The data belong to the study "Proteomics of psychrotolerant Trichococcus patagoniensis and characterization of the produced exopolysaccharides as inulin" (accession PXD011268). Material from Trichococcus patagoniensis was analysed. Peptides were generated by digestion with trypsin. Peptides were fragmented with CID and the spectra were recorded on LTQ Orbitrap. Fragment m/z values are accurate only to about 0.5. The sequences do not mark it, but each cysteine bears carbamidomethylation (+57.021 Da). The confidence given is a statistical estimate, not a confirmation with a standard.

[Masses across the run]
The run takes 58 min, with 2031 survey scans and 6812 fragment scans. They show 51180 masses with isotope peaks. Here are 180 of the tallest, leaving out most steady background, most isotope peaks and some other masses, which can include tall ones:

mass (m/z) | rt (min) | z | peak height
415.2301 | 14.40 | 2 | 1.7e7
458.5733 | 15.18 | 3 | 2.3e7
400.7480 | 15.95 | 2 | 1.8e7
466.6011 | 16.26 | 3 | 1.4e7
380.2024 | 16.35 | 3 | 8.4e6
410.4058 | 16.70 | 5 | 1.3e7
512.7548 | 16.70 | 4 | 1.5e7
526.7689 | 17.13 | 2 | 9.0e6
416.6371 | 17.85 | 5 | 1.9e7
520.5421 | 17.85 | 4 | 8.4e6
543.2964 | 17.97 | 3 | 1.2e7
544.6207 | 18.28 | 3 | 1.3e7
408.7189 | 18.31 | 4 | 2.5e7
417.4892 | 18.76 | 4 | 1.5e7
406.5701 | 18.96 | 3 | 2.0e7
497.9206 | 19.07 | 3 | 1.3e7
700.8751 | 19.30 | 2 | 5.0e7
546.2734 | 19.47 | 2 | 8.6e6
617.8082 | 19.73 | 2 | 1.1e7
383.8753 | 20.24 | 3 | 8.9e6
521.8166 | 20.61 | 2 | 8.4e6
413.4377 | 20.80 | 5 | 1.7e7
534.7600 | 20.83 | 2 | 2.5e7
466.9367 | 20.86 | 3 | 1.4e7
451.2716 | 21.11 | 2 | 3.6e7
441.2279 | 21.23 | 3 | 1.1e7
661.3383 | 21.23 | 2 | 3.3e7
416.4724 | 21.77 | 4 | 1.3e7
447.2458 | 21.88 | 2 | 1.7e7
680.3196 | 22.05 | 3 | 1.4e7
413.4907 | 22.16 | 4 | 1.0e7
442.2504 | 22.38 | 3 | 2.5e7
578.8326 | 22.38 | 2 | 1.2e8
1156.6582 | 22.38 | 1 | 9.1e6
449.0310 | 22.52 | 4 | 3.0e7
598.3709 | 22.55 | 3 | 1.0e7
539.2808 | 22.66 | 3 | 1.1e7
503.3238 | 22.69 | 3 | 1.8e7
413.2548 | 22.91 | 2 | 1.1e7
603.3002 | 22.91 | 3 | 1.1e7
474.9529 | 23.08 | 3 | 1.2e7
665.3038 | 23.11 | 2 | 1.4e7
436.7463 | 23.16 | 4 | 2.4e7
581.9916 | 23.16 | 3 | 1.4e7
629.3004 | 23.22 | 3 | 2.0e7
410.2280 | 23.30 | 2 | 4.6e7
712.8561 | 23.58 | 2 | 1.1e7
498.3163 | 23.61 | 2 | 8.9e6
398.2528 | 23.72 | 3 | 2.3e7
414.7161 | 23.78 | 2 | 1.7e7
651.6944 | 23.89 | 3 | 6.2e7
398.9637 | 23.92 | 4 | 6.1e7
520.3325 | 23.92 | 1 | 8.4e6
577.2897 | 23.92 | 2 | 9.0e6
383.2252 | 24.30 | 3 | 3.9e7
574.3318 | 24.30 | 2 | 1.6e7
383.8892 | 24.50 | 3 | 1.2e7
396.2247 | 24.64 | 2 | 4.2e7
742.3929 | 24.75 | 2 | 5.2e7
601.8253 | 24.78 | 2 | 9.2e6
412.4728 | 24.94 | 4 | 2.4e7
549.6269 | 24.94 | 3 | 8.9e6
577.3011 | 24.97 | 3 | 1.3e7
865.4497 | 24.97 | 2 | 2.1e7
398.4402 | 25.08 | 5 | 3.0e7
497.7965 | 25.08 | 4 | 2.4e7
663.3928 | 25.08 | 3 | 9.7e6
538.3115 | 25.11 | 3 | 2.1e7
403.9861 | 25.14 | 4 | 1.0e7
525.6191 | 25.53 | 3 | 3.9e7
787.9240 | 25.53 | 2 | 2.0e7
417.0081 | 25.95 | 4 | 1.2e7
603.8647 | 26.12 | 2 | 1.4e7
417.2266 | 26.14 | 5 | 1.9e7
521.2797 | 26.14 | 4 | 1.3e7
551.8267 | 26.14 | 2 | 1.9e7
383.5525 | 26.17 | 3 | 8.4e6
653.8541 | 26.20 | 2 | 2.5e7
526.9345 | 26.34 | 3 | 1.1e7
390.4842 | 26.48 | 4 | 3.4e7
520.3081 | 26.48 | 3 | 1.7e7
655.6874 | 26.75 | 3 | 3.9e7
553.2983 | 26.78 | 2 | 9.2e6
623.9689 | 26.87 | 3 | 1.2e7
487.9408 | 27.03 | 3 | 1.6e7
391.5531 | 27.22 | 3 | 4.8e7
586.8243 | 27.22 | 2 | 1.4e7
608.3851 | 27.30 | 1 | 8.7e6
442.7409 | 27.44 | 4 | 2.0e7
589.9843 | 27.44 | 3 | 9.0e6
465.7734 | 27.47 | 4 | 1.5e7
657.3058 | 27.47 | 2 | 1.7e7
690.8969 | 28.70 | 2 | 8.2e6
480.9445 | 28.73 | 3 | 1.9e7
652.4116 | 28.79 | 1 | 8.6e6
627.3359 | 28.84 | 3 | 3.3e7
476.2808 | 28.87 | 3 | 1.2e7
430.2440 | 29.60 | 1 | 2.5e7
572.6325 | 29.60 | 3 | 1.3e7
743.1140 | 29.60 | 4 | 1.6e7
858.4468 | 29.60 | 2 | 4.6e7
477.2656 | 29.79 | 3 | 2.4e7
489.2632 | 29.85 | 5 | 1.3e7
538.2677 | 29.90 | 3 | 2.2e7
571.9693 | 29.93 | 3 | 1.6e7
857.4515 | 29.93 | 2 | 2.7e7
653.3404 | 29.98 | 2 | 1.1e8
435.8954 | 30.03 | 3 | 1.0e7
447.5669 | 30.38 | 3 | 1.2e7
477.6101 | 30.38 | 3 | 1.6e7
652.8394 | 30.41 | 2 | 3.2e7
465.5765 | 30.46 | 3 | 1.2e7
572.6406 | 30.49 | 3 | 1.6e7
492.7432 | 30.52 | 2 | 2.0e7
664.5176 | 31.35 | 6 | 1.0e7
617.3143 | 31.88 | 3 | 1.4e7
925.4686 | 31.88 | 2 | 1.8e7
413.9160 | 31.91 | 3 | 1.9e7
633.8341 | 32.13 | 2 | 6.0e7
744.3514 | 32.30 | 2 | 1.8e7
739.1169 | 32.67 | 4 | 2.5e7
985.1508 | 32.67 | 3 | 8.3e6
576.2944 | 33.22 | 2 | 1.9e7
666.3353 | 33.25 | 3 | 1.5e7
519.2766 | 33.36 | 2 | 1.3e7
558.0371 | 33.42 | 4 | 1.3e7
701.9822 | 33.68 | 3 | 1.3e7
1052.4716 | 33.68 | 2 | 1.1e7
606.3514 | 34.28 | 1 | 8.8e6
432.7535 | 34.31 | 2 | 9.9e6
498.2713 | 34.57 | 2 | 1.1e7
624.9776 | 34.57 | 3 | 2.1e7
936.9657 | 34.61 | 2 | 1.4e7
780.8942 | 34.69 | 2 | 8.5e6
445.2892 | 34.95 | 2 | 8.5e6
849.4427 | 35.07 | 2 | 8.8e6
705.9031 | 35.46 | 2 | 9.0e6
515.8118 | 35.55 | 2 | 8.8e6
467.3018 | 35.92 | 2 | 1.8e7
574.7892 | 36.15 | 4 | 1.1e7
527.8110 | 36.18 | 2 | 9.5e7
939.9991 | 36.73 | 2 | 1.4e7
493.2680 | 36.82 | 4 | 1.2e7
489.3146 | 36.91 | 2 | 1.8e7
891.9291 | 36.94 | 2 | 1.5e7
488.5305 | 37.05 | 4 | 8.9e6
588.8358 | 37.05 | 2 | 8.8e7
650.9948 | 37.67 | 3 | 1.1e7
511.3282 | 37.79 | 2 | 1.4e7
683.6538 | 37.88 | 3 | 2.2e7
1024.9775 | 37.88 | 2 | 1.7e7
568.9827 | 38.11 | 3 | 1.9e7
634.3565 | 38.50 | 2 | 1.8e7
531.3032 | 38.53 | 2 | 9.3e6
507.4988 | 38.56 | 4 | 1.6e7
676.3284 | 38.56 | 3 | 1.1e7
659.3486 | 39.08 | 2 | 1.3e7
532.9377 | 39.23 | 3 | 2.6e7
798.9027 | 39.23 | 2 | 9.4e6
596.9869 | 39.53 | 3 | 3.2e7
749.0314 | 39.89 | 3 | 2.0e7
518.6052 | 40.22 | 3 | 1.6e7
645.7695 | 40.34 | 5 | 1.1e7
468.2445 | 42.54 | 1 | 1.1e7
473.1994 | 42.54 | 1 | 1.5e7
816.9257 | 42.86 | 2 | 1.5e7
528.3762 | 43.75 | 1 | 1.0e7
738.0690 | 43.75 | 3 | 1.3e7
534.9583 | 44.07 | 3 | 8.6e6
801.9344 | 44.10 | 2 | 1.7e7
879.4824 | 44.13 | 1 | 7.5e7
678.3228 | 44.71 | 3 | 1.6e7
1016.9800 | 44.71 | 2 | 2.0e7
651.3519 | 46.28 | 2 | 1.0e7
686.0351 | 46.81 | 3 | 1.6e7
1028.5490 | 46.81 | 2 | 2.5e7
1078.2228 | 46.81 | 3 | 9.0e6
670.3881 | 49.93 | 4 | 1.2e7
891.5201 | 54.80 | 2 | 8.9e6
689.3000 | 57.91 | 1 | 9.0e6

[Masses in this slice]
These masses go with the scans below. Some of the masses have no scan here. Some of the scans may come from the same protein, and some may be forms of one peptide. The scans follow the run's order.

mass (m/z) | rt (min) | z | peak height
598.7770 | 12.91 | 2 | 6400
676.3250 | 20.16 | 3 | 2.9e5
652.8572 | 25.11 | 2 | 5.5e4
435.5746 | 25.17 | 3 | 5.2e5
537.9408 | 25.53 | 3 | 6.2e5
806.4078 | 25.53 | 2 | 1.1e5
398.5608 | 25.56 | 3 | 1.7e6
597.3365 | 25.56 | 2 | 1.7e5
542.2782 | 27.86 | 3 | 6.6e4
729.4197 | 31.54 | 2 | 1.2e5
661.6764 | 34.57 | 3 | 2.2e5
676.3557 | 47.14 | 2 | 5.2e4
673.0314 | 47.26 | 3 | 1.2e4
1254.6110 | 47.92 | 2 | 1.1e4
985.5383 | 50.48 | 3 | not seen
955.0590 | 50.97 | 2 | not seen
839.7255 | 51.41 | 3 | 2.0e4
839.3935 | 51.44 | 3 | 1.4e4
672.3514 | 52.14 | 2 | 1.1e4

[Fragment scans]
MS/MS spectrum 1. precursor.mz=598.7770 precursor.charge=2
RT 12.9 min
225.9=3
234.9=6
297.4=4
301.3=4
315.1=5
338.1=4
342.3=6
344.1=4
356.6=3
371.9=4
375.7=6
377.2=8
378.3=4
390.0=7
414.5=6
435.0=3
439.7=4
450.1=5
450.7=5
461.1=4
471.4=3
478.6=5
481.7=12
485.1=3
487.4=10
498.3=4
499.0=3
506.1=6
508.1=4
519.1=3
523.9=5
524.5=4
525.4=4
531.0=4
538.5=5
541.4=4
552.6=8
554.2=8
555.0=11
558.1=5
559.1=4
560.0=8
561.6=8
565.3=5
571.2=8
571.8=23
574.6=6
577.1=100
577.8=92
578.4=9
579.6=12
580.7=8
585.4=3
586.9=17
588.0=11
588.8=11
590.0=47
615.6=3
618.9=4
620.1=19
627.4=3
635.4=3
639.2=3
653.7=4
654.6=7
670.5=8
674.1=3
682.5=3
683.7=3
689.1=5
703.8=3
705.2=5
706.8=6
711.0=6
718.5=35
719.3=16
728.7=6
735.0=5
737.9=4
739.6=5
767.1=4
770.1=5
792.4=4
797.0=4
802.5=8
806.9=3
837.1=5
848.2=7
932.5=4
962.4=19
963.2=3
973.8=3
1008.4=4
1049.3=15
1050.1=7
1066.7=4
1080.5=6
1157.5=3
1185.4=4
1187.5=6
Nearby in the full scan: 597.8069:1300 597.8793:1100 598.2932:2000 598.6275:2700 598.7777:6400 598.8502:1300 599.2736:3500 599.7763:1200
Annotated peaks: y(3)+ at 377.2 | y(4)+ at 506.1 | y(5)+ at 620.1 | y(6)+ at 719.3 | y(7)+ at 848.2 | y(8)+ at 962.4 | y(8)++ at 481.7 | y(9)+ at 1049.3 | b(2)+ at 234.9 | b(5)+ at 577.1 | b(4)-NH3+ at 461.1 | b(5)-NH3+ at 560.0 | a(4)+ at 450.1 | precursor-H2O++ at 590.0
Sequence: FSNEVNEETK
Estimated confidence: near certain, 99%

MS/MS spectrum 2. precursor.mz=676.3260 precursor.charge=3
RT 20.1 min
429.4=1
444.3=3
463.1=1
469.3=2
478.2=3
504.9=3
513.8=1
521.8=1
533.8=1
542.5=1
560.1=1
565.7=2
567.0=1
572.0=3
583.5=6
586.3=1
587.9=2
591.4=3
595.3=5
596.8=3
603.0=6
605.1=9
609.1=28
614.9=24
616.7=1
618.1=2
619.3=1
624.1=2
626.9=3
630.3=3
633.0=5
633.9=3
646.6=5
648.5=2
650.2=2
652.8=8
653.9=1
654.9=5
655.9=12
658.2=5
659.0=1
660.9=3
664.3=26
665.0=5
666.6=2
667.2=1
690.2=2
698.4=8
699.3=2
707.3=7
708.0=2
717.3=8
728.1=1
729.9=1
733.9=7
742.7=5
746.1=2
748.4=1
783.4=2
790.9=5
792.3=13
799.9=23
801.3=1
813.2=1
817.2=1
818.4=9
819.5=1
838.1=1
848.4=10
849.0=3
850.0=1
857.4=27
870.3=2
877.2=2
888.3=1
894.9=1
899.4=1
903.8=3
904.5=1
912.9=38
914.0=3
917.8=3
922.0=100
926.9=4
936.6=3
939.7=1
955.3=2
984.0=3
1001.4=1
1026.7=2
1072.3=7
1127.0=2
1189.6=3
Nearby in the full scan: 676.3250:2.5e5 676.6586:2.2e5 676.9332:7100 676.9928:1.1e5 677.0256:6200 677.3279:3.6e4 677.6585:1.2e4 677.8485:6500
Annotated peaks: y(4)+ at 444.3 | y(6)+ at 630.3 | y(7)+ at 717.3 | y(8)+ at 818.4 | y(9)+ at 955.3 | y(9)++ at 478.2 | y(11)+ at 1189.6 | y(11)++ at 595.3 | y(13)++ at 707.3 | y(14)++ at 742.7 | y(15)++ at 799.9 | y(16)++ at 857.4 | y(17)++ at 922.0 | y(17)+++ at 614.9 | b(10)+ at 1072.3 | b(11)++ at 605.1 | b(12)++ at 655.9 | b(15)++ at 792.3 | b(18)++ at 926.9 | y(16)-H2O++ at 848.4 | y(17)-H2O++ at 912.9 | y(17)-H2O+++ at 609.1 | y(8)+ isotope at 819.5
Sequence: AIEDNASHYAHTSGEIGVR
Estimated confidence: near certain, 99%

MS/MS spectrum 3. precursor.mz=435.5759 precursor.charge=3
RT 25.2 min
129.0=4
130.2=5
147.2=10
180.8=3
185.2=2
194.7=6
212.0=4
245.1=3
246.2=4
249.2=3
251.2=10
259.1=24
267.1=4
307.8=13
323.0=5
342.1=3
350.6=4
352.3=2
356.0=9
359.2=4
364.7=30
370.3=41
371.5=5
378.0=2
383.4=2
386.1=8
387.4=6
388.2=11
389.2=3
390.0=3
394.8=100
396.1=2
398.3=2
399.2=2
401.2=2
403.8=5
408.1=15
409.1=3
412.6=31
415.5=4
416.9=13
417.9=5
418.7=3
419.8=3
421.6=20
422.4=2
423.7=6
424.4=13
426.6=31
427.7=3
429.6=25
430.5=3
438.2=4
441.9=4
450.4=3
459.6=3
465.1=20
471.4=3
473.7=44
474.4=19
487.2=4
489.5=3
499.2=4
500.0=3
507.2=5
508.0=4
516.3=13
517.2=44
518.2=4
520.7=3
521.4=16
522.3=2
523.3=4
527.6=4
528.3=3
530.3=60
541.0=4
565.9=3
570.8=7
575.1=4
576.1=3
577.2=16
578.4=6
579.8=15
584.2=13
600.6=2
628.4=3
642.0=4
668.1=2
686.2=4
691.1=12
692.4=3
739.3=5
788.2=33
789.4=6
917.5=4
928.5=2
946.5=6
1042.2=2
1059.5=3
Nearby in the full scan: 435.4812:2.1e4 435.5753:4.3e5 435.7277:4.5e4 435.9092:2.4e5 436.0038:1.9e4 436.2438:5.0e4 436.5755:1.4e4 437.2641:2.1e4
Annotated peaks: y(1)+ at 147.2 | y(2)+ at 246.2 | y(3)+ at 359.2 | y(5)+ at 577.2 | y(6)+ at 691.1 | y(7)+ at 788.2 | y(7)++ at 394.8 | y(8)+ at 917.5 | y(10)++ at 584.2 | b(2)+ at 251.2 | b(3)+ at 388.2 | b(4)+ at 517.2 | b(4)++ at 259.1 | b(5)++ at 307.8 | b(6)++ at 364.7 | b(8)++ at 473.7 | b(9)+ at 1059.5 | b(9)++ at 530.3 | b(10)++ at 579.8 | b(9)-H2O++ at 521.4 | b(6)-H2O++ or b(6)-NH3++ at 356.0 | b(8)-NH3++ or b(8)-H2O++ at 465.1 | b(3)+ isotope at 389.2 | b(4)+ isotope at 518.2 | y(5)+ isotope at 578.4
Sequence: HLHEPNFALVK
Estimated confidence: near certain, 99%

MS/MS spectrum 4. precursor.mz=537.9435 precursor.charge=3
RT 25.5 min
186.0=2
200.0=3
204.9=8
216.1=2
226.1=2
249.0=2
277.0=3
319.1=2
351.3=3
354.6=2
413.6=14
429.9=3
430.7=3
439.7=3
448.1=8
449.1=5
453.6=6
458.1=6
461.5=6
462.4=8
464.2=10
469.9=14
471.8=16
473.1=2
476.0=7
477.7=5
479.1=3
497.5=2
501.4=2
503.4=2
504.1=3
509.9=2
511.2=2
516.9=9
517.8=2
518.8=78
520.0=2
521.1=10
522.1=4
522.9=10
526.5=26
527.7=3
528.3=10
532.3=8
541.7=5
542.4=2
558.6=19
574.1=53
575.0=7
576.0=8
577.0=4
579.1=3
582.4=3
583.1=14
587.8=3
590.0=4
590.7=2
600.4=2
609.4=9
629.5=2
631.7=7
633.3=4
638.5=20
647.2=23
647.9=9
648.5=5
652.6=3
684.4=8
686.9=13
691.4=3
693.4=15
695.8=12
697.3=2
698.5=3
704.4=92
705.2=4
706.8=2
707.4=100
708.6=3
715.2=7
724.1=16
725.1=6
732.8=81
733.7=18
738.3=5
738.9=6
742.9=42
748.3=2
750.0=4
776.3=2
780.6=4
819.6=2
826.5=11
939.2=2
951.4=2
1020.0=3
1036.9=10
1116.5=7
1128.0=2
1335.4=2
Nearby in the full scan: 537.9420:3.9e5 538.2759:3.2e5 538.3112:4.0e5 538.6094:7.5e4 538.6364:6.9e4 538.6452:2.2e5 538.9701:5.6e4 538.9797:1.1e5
Annotated peaks: y(8)+ at 826.5 | y(8)++ at 413.6 | y(10)++ at 518.8 | y(11)++ at 583.1 | y(12)++ at 647.2 | y(13)++ at 704.4 | y(14)++ at 732.8 | b(3)+ at 319.1 | b(4)+ at 448.1 | y(11)-H2O++ at 574.1 | y(12)-H2O++ at 638.5 | y(13)+++ or y(9)++ at 469.9 | precursor-H2O+++ at 532.3
Sequence: FGNEQPIHVEIGSGK
Estimated confidence: near certain, 99%

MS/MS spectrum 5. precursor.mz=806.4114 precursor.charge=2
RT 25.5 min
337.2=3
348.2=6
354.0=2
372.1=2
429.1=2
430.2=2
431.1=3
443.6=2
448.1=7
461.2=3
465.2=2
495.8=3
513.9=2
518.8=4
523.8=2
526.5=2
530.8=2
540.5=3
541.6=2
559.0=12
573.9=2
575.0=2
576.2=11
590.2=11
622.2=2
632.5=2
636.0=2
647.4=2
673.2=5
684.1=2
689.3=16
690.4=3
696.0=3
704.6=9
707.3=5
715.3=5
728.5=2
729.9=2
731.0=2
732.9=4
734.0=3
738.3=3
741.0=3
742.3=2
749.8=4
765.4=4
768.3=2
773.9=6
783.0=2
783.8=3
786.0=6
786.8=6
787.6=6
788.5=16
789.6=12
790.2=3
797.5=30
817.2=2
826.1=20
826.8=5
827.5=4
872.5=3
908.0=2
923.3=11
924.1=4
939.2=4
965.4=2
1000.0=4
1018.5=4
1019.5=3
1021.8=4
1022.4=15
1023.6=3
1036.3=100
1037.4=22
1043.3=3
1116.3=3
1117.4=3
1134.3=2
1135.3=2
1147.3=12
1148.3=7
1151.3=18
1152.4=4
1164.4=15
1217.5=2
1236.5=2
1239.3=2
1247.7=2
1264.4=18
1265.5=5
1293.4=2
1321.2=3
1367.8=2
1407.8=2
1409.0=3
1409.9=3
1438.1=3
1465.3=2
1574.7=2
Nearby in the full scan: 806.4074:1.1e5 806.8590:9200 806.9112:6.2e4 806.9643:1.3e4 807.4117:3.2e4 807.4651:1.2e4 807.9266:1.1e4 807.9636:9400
Annotated peaks: y(4)+ at 348.2 | y(5)+ at 461.2 | y(6)+ at 590.2 | y(7)+ at 689.3 | y(8)+ at 826.1 | y(10)+ at 1036.3 | y(11)+ at 1164.4 | b(4)+ at 448.1 | b(5)+ at 576.2 | b(6)+ at 673.2 | b(8)+ at 923.3 | b(9)+ at 1022.4 | b(10)+ at 1151.3 | b(11)+ at 1264.4 | y(10)-H2O+ at 1018.5 | b(4)-NH3+ at 431.1 | b(5)-NH3+ at 559.0 | b(7)-H2O+ at 768.3 | y(13)++ or b(13)++ at 704.6 | precursor-H2O++ at 797.5 | y(7)+ isotope at 690.4 | b(8)+ isotope at 924.1 | y(10)+ isotope at 1037.4 | b(10)+ isotope at 1152.4 | b(11)+ isotope at 1265.5
Sequence: FGNEQPIHVEIGSGK
Estimated confidence: near certain, 99%

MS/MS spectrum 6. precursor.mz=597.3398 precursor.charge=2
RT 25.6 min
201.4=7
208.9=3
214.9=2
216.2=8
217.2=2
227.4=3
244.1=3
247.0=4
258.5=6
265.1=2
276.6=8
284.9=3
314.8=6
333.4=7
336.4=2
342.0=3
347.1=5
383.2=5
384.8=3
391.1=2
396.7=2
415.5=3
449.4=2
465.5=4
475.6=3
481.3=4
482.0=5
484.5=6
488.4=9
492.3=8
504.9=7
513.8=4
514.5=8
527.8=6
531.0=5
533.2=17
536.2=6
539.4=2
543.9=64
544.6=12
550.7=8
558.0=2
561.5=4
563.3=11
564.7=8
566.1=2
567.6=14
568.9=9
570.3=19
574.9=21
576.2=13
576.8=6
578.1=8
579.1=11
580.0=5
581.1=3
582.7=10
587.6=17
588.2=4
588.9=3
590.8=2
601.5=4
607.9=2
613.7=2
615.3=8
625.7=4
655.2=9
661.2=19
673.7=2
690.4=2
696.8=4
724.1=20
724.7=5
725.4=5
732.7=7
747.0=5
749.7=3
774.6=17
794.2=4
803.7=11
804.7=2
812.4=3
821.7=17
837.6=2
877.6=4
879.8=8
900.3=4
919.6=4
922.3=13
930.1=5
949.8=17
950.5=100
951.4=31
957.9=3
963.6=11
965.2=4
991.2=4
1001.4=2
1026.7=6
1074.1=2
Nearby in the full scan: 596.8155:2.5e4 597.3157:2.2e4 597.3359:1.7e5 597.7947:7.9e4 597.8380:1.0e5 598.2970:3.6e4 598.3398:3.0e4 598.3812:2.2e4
Annotated peaks: y(2)+ at 244.1 | y(3)+ at 391.1 | y(5)+ at 533.2 | b(5)+ at 661.2 | b(8)+ at 950.5 | b(8)+ isotope at 951.4
Sequence: IYRVEAAFPK
Estimated confidence: very likely, 85%

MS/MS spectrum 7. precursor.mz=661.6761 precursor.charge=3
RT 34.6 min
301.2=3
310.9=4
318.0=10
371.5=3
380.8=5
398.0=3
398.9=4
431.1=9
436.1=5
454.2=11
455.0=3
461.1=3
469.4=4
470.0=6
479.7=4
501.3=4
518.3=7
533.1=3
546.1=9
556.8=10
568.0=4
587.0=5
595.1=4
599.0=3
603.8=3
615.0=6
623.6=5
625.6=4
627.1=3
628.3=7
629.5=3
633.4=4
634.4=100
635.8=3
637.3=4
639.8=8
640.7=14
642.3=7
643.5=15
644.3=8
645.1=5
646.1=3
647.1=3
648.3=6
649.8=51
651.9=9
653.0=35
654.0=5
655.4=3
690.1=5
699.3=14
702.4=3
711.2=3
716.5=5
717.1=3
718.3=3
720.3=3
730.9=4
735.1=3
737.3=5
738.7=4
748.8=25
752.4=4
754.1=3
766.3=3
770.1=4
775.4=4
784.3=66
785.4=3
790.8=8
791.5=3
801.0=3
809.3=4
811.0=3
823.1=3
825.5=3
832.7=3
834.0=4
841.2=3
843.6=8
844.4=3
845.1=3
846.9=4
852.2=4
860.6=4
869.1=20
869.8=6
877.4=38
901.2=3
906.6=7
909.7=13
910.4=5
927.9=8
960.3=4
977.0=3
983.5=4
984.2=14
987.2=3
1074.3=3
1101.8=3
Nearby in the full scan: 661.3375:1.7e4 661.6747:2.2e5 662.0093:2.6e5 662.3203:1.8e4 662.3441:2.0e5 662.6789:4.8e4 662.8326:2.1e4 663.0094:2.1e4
Annotated peaks: y(12)++ at 699.3 | y(13)++ at 748.8 | y(14)++ at 784.3 | y(16)++ at 877.4
Sequence: QTSVAVM[Oxidation]TLDKM[Oxidation]IESGLK
Estimated confidence: near certain, 99%

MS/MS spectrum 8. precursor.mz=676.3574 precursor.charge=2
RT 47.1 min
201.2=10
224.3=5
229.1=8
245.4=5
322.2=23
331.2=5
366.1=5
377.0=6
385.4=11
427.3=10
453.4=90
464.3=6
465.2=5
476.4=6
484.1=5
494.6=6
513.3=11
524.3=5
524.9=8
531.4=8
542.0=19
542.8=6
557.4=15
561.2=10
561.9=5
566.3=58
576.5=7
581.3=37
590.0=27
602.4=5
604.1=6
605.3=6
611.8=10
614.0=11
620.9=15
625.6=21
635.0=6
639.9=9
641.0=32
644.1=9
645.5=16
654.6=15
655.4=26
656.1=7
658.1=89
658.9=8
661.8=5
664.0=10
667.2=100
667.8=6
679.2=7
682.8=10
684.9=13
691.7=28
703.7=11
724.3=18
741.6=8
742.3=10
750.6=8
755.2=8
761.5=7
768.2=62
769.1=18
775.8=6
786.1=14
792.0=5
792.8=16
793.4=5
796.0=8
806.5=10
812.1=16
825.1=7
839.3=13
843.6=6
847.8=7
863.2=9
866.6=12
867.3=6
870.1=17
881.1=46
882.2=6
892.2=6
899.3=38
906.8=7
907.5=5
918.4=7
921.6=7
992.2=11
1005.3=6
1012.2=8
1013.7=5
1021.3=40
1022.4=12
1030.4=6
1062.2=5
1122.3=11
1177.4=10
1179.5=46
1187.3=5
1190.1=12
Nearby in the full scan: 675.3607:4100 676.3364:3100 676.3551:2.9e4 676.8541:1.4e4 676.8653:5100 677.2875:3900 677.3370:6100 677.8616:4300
Annotated peaks: y(2)+ at 322.2 | y(3)+ at 453.4 | y(4)+ at 566.3 | y(7)+ at 907.5 | y(8)+ at 1021.3 | y(9)++ at 561.9 | y(10)+ at 1179.5 | b(4)+ at 331.2 | b(9)+ at 899.3 | b(11)+ at 1177.4 | b(5)-H2O+ at 427.3 | b(7)-H2O+ at 655.4 | precursor-H2O++ at 667.2 | y(8)+ isotope at 1022.4
Sequence: TAGTNDLLIMFR
Estimated confidence: near certain, 99%

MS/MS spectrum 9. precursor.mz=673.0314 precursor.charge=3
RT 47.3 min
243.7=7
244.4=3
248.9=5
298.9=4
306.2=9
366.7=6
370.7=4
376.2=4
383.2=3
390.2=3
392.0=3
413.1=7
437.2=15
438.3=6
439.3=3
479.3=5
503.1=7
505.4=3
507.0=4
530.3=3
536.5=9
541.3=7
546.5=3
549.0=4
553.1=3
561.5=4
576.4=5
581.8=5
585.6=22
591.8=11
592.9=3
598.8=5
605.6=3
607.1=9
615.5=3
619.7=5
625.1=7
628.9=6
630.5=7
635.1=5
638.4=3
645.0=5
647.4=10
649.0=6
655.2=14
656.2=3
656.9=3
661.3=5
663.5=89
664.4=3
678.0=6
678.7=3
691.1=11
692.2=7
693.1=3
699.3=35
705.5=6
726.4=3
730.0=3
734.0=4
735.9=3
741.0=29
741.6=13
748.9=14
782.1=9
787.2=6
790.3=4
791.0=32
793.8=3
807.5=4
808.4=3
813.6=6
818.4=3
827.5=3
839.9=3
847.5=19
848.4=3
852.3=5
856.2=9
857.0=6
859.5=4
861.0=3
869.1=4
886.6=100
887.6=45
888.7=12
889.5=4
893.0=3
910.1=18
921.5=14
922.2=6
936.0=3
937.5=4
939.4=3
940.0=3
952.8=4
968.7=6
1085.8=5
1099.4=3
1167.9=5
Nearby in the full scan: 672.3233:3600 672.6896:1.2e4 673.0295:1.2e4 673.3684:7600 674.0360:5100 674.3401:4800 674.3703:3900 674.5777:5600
Annotated peaks: y(2)+ at 306.2 | y(3)+ at 437.2 | y(4)+ at 536.5 | y(7)+ at 807.5 | y(16)++ at 910.1 | b(6)+ at 655.2 | b(9)+ at 968.7 | b(14)++ at 741.6 | b(15)++ at 791.0 | b(15)-H2O++ at 782.1 | b(16)-H2O++ at 847.5 | y(16)+++ or y(5)+ at 607.1 | b(6)+ isotope at 656.2
Sequence: VVTINKEALLEEAAVMMR
Estimated confidence: near certain, 99%

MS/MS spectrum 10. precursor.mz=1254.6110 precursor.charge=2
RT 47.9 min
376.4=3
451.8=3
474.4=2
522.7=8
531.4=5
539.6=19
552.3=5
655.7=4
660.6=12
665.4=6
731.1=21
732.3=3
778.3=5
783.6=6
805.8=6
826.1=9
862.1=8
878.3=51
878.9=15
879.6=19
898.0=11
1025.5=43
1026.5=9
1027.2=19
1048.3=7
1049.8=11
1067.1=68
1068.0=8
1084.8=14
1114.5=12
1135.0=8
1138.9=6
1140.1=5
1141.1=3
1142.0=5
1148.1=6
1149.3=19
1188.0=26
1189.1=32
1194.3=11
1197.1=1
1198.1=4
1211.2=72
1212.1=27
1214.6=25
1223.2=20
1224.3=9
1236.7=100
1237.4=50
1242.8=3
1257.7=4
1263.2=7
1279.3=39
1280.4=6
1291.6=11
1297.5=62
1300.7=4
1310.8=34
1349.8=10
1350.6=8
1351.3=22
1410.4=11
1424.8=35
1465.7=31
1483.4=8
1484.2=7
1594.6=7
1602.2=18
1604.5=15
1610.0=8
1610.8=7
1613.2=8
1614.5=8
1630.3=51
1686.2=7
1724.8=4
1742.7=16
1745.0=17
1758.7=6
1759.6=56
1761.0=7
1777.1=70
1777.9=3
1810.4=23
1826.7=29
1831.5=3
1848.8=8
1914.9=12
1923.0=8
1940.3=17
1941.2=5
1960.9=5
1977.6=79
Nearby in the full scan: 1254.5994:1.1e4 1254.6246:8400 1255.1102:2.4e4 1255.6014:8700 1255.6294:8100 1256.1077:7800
Annotated peaks: y(7)+ at 731.1 | y(8)+ at 878.3 | y(9)+ at 1025.5 | y(11)+ at 1211.2 | y(12)+ at 1310.8 | y(12)++ at 655.7 | y(13)+ at 1424.8 | y(15)+ at 1610.8 | y(15)++ at 805.8 | y(17)+ at 1826.7 | y(19)++ at 1027.2 | y(21)++ at 1148.1 | b(12)+ at 1297.5 | b(14)+ at 1483.4 | b(16)+ at 1777.9 | b(17)+ at 1848.8 | b(18)+ at 1977.6 | y(21)-H2O++ at 1138.9 | b(6)-NH3+ at 665.4 | b(14)-H2O+ at 1465.7 | b(16)-H2O+ at 1759.6 | b(18)-NH3+ at 1960.9 | y(9)+ isotope at 1026.5 | y(11)+ isotope at 1212.1 | b(14)+ isotope at 1484.2
Sequence: NVQLLNTDGENVADFFAEGEVAR
Estimated confidence: near certain, 99%

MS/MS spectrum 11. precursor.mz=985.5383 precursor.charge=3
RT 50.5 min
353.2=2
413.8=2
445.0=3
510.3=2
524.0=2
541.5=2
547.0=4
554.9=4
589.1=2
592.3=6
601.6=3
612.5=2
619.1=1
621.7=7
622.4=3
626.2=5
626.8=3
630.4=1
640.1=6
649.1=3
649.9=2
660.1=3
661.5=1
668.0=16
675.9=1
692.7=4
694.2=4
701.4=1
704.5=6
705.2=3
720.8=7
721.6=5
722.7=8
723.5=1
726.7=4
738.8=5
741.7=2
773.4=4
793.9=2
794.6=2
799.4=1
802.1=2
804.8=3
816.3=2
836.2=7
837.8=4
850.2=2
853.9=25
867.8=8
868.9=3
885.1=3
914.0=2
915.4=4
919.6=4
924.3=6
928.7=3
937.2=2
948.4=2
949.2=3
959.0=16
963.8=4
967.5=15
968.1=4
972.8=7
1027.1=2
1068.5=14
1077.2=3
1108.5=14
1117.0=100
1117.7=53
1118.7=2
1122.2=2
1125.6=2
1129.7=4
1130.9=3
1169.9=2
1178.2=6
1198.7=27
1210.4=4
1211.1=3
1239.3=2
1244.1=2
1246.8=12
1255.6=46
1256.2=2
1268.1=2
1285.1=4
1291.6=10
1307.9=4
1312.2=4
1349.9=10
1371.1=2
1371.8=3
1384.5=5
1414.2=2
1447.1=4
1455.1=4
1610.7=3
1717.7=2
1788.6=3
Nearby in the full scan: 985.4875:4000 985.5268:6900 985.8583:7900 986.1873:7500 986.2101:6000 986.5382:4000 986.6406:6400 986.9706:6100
Annotated peaks: y(18)++ at 919.6 | y(19)++ at 968.1 | y(22)++ at 1117.0 | y(23)++ at 1198.7 | y(25)++ at 1312.2 | b(15)+ at 1610.7 | b(20)++ at 1077.2 | y(19)-H2O++ at 959.0 | y(22)-NH3++ or y(22)-H2O++ at 1108.5 | y(24)-H2O++ or b(24)-NH3++ at 1246.8 | y(24)++ or b(24)++ at 1255.6
Sequence: ALFLNYPSNPTGATYTKAELTALADAIK
Estimated confidence: very likely, 90%

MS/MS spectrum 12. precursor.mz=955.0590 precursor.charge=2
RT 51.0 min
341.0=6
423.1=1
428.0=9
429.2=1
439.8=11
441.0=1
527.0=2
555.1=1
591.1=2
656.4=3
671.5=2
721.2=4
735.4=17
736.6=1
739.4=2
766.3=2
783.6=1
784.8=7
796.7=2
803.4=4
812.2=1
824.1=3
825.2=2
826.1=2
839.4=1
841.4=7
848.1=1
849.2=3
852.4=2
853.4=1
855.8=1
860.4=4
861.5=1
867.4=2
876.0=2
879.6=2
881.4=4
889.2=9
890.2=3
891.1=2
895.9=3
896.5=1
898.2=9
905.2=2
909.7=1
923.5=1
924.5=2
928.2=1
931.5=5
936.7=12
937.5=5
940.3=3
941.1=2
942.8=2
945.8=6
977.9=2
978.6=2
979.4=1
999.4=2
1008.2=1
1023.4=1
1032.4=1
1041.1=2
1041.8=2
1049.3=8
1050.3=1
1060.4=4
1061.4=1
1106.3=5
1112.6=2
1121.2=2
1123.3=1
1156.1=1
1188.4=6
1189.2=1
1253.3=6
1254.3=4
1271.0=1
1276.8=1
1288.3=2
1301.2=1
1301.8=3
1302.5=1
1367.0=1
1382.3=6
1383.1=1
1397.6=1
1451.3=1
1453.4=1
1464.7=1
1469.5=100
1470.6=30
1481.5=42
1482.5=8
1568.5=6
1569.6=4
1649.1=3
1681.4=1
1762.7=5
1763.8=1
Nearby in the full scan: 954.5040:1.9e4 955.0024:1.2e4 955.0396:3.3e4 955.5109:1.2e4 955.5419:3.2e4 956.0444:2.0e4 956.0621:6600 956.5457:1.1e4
Annotated peaks: y(4)+ at 428.0 | y(5)+ at 527.0 | y(7)+ at 803.4 | y(8)+ at 860.4 | y(10)+ at 1060.4 | y(11)+ at 1188.4 | y(14)+ at 1469.5 | y(14)++ at 735.4 | y(15)+ at 1568.5 | y(15)++ at 784.8 | y(16)++ at 841.4 | y(17)++ at 898.2 | b(3)+ at 341.0 | b(4)+ at 439.8 | b(7)+ at 721.2 | b(8)+ at 849.2 | b(10)+ at 1049.3 | b(11)+ at 1106.3 | b(12)+ at 1253.3 | b(13)+ at 1382.3 | b(14)+ at 1481.5 | b(17)+ at 1762.7 | y(17)-H2O++ or y(17)-NH3++ at 889.2 | precursor-H2O++ at 945.8 | b(4)+ isotope at 441.0 | y(8)+ isotope at 861.5 | b(10)+ isotope at 1050.3 | y(10)+ isotope at 1061.4 | b(12)+ isotope at 1254.3 | y(14)+ isotope at 1470.6 | b(14)+ isotope at 1482.5 | y(15)+ isotope at 1569.6 | b(17)+ isotope at 1763.8
Sequence: NILVPALQEAGFEVPALK
Estimated confidence: very likely, 90%

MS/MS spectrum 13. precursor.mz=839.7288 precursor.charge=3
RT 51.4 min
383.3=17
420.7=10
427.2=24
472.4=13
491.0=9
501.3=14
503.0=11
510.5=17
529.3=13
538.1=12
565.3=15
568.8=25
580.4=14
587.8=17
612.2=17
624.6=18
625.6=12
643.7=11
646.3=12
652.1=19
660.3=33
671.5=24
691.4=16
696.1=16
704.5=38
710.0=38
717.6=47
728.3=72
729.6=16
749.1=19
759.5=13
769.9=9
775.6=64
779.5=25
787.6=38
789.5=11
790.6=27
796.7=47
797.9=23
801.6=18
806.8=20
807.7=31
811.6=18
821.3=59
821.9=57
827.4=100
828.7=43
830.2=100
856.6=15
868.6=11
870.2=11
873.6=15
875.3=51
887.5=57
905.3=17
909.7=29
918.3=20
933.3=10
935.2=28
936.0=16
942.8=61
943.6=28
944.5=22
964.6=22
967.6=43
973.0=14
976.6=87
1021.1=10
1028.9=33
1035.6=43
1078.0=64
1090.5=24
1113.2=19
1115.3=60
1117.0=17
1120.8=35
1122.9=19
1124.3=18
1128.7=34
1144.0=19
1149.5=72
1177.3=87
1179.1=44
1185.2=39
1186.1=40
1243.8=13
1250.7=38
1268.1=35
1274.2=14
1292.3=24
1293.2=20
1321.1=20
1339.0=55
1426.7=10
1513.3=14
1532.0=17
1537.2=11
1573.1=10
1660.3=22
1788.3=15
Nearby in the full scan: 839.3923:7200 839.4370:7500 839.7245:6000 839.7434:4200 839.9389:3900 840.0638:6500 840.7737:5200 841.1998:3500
Annotated peaks: y(5)+ at 565.3 | y(6)+ at 728.3 | y(7)+ at 856.6 | y(8)++ at 472.4 | y(9)+ at 1090.5 | y(14)++ at 806.8 | b(8)+ at 905.3 | b(13)+ at 1426.7 | b(14)++ at 787.6 | b(17)++ at 976.6 | b(6)-NH3+ at 612.2 | b(8)-H2O+ at 887.5 | b(15)-H2O++ at 821.9 | b(17)-H2O++ at 967.6
Sequence: TDNQGLFEYSLASFSQYGM[Oxidation]TLK via the M+1 peak
Estimated confidence: very likely, 90%

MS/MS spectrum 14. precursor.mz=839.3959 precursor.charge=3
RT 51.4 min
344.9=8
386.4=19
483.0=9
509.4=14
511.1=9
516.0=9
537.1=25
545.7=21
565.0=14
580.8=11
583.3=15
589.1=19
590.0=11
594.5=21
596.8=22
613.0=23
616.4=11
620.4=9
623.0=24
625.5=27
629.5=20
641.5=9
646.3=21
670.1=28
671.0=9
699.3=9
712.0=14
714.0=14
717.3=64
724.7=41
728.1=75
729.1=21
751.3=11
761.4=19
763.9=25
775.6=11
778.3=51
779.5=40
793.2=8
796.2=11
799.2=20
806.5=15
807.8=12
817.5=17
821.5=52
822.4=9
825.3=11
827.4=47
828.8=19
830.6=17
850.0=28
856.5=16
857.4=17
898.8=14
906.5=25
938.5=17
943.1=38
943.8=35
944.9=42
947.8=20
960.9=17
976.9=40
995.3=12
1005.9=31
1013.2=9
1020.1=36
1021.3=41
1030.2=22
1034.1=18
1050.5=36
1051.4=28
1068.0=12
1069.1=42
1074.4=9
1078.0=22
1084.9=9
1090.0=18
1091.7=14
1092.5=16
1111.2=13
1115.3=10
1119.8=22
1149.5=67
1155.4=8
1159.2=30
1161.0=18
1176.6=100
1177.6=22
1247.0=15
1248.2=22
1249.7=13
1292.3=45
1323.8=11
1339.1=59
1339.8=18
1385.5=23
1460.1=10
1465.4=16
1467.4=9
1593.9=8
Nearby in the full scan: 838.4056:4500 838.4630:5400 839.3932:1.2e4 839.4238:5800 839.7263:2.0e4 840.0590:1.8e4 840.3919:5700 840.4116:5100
Annotated peaks: y(5)+ at 565.0 | y(6)+ at 728.1 | y(8)+ at 943.1 | y(9)++ at 545.7 | y(11)+ at 1248.2 | y(13)++ at 724.7 | y(14)++ at 806.5 | y(16)++ at 944.9 | b(5)+ at 516.0 | b(9)+ at 1068.0 | b(10)+ at 1155.4 | b(12)++ at 670.1 | b(15)++ at 830.6 | b(17)++ at 976.9 | b(14)-H2O++ at 778.3 | b(21)-H2O++ at 1176.6 | y(6)+ isotope at 729.1
Sequence: TDNQGLFEYSLASFSQYGM[Oxidation]TLK
Estimated confidence: near certain, 99%

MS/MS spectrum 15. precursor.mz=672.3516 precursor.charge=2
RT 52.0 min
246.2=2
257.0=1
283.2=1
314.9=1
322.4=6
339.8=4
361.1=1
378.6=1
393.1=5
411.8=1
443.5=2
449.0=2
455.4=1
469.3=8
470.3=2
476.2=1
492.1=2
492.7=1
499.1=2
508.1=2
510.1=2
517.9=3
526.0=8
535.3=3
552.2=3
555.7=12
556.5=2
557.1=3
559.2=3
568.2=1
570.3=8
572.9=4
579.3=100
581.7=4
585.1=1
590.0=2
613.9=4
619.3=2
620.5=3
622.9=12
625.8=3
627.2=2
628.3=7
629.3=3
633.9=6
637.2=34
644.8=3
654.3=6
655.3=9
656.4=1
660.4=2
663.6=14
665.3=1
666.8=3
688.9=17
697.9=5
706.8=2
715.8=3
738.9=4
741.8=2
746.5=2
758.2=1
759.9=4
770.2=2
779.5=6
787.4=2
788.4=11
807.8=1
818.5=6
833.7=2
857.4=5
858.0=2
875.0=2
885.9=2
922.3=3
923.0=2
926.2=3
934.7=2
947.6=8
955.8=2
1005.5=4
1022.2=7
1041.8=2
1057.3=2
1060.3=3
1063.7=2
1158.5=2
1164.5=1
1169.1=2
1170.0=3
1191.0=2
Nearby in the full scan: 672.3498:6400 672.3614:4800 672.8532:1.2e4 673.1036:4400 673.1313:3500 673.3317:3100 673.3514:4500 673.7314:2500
Annotated peaks: y(3)+ at 469.3 | y(5)+ at 655.3 | y(6)+ at 818.5 | y(7)+ at 947.6 | y(9)++ at 579.3 | y(10)++ at 622.9 | b(7)+ at 788.4 | y(9)-H2O++ at 570.3 | b(8)-H2O+ at 857.4 | precursor-H2O++ at 663.6 | y(3)+ isotope at 470.3 | y(5)+ isotope at 656.4
Sequence: VSPLEYVSFFR
Estimated confidence: near certain, 99%

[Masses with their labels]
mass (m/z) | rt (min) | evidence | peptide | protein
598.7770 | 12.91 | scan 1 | FSNEVNEETK | Peptide/nickel transport system permease protein (A0A2T5IAF1)
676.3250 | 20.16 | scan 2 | AIEDNASHYAHTSGEIGVR | Aminotransferase (A0A2T5IF34)
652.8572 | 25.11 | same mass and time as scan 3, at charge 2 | HLHEPNFALVK | Putative dehydrogenase (A0A2T5IJY0)
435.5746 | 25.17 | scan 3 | HLHEPNFALVK | Putative dehydrogenase (A0A2T5IJY0)
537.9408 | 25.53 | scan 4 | FGNEQPIHVEIGSGK | trmB
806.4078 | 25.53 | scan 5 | FGNEQPIHVEIGSGK | trmB
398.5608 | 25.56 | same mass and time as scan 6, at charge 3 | IYRVEAAFPK | trmB
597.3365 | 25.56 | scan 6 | IYRVEAAFPK | trmB
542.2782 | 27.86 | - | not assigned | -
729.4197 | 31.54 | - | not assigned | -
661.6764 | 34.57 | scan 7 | QTSVAVM[Oxidation]TLDKM[Oxidation]IESGLK | trmB
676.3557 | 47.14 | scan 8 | TAGTNDLLIMFR | Peptide/nickel transport system permease protein (A0A2T5IAF1)
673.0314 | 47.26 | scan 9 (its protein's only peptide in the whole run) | VVTINKEALLEEAAVMMR | Acetoin utilization protein AcuB (A0A2T5IMC1) (rests on one peptide)
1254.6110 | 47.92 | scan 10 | NVQLLNTDGENVADFFAEGEVAR | trmB
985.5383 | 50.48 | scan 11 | ALFLNYPSNPTGATYTKAELTALADAIK | Aminotransferase (A0A2T5IF34)
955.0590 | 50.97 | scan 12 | NILVPALQEAGFEVPALK | Aminotransferase (A0A2T5IF34)
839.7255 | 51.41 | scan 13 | TDNQGLFEYSLASFSQYGM[Oxidation]TLK via the M+1 peak | trmB
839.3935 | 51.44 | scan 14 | TDNQGLFEYSLASFSQYGM[Oxidation]TLK | trmB
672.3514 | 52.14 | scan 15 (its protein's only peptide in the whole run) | VSPLEYVSFFR | CvpA family protein (A0A2T5IMU3) (rests on one peptide)

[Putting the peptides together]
- Scans 1 and 8: 2 peptides of Peptide/nickel transport system permease protein (C8U37_12621, A0A2T5IAF1). These scans cover residues 30-39 and 219-230 of its 324 residues.
- Scans 2, 11 and 12: 3 peptides of Aminotransferase (C8U37_11723, A0A2T5IF34). These scans cover residues 53-71, 166-193 and 297-314 of its 385 residues.
- Scans 4, 5, 6, 7, 10, 13 and 14: 5 peptides of tRNA (guanine-N(7)-)-methyltransferase (trmB, A0A2T5IQW2). These scans cover residues 35-49, 71-111, 153-174 and 204-213 of its 221 residues.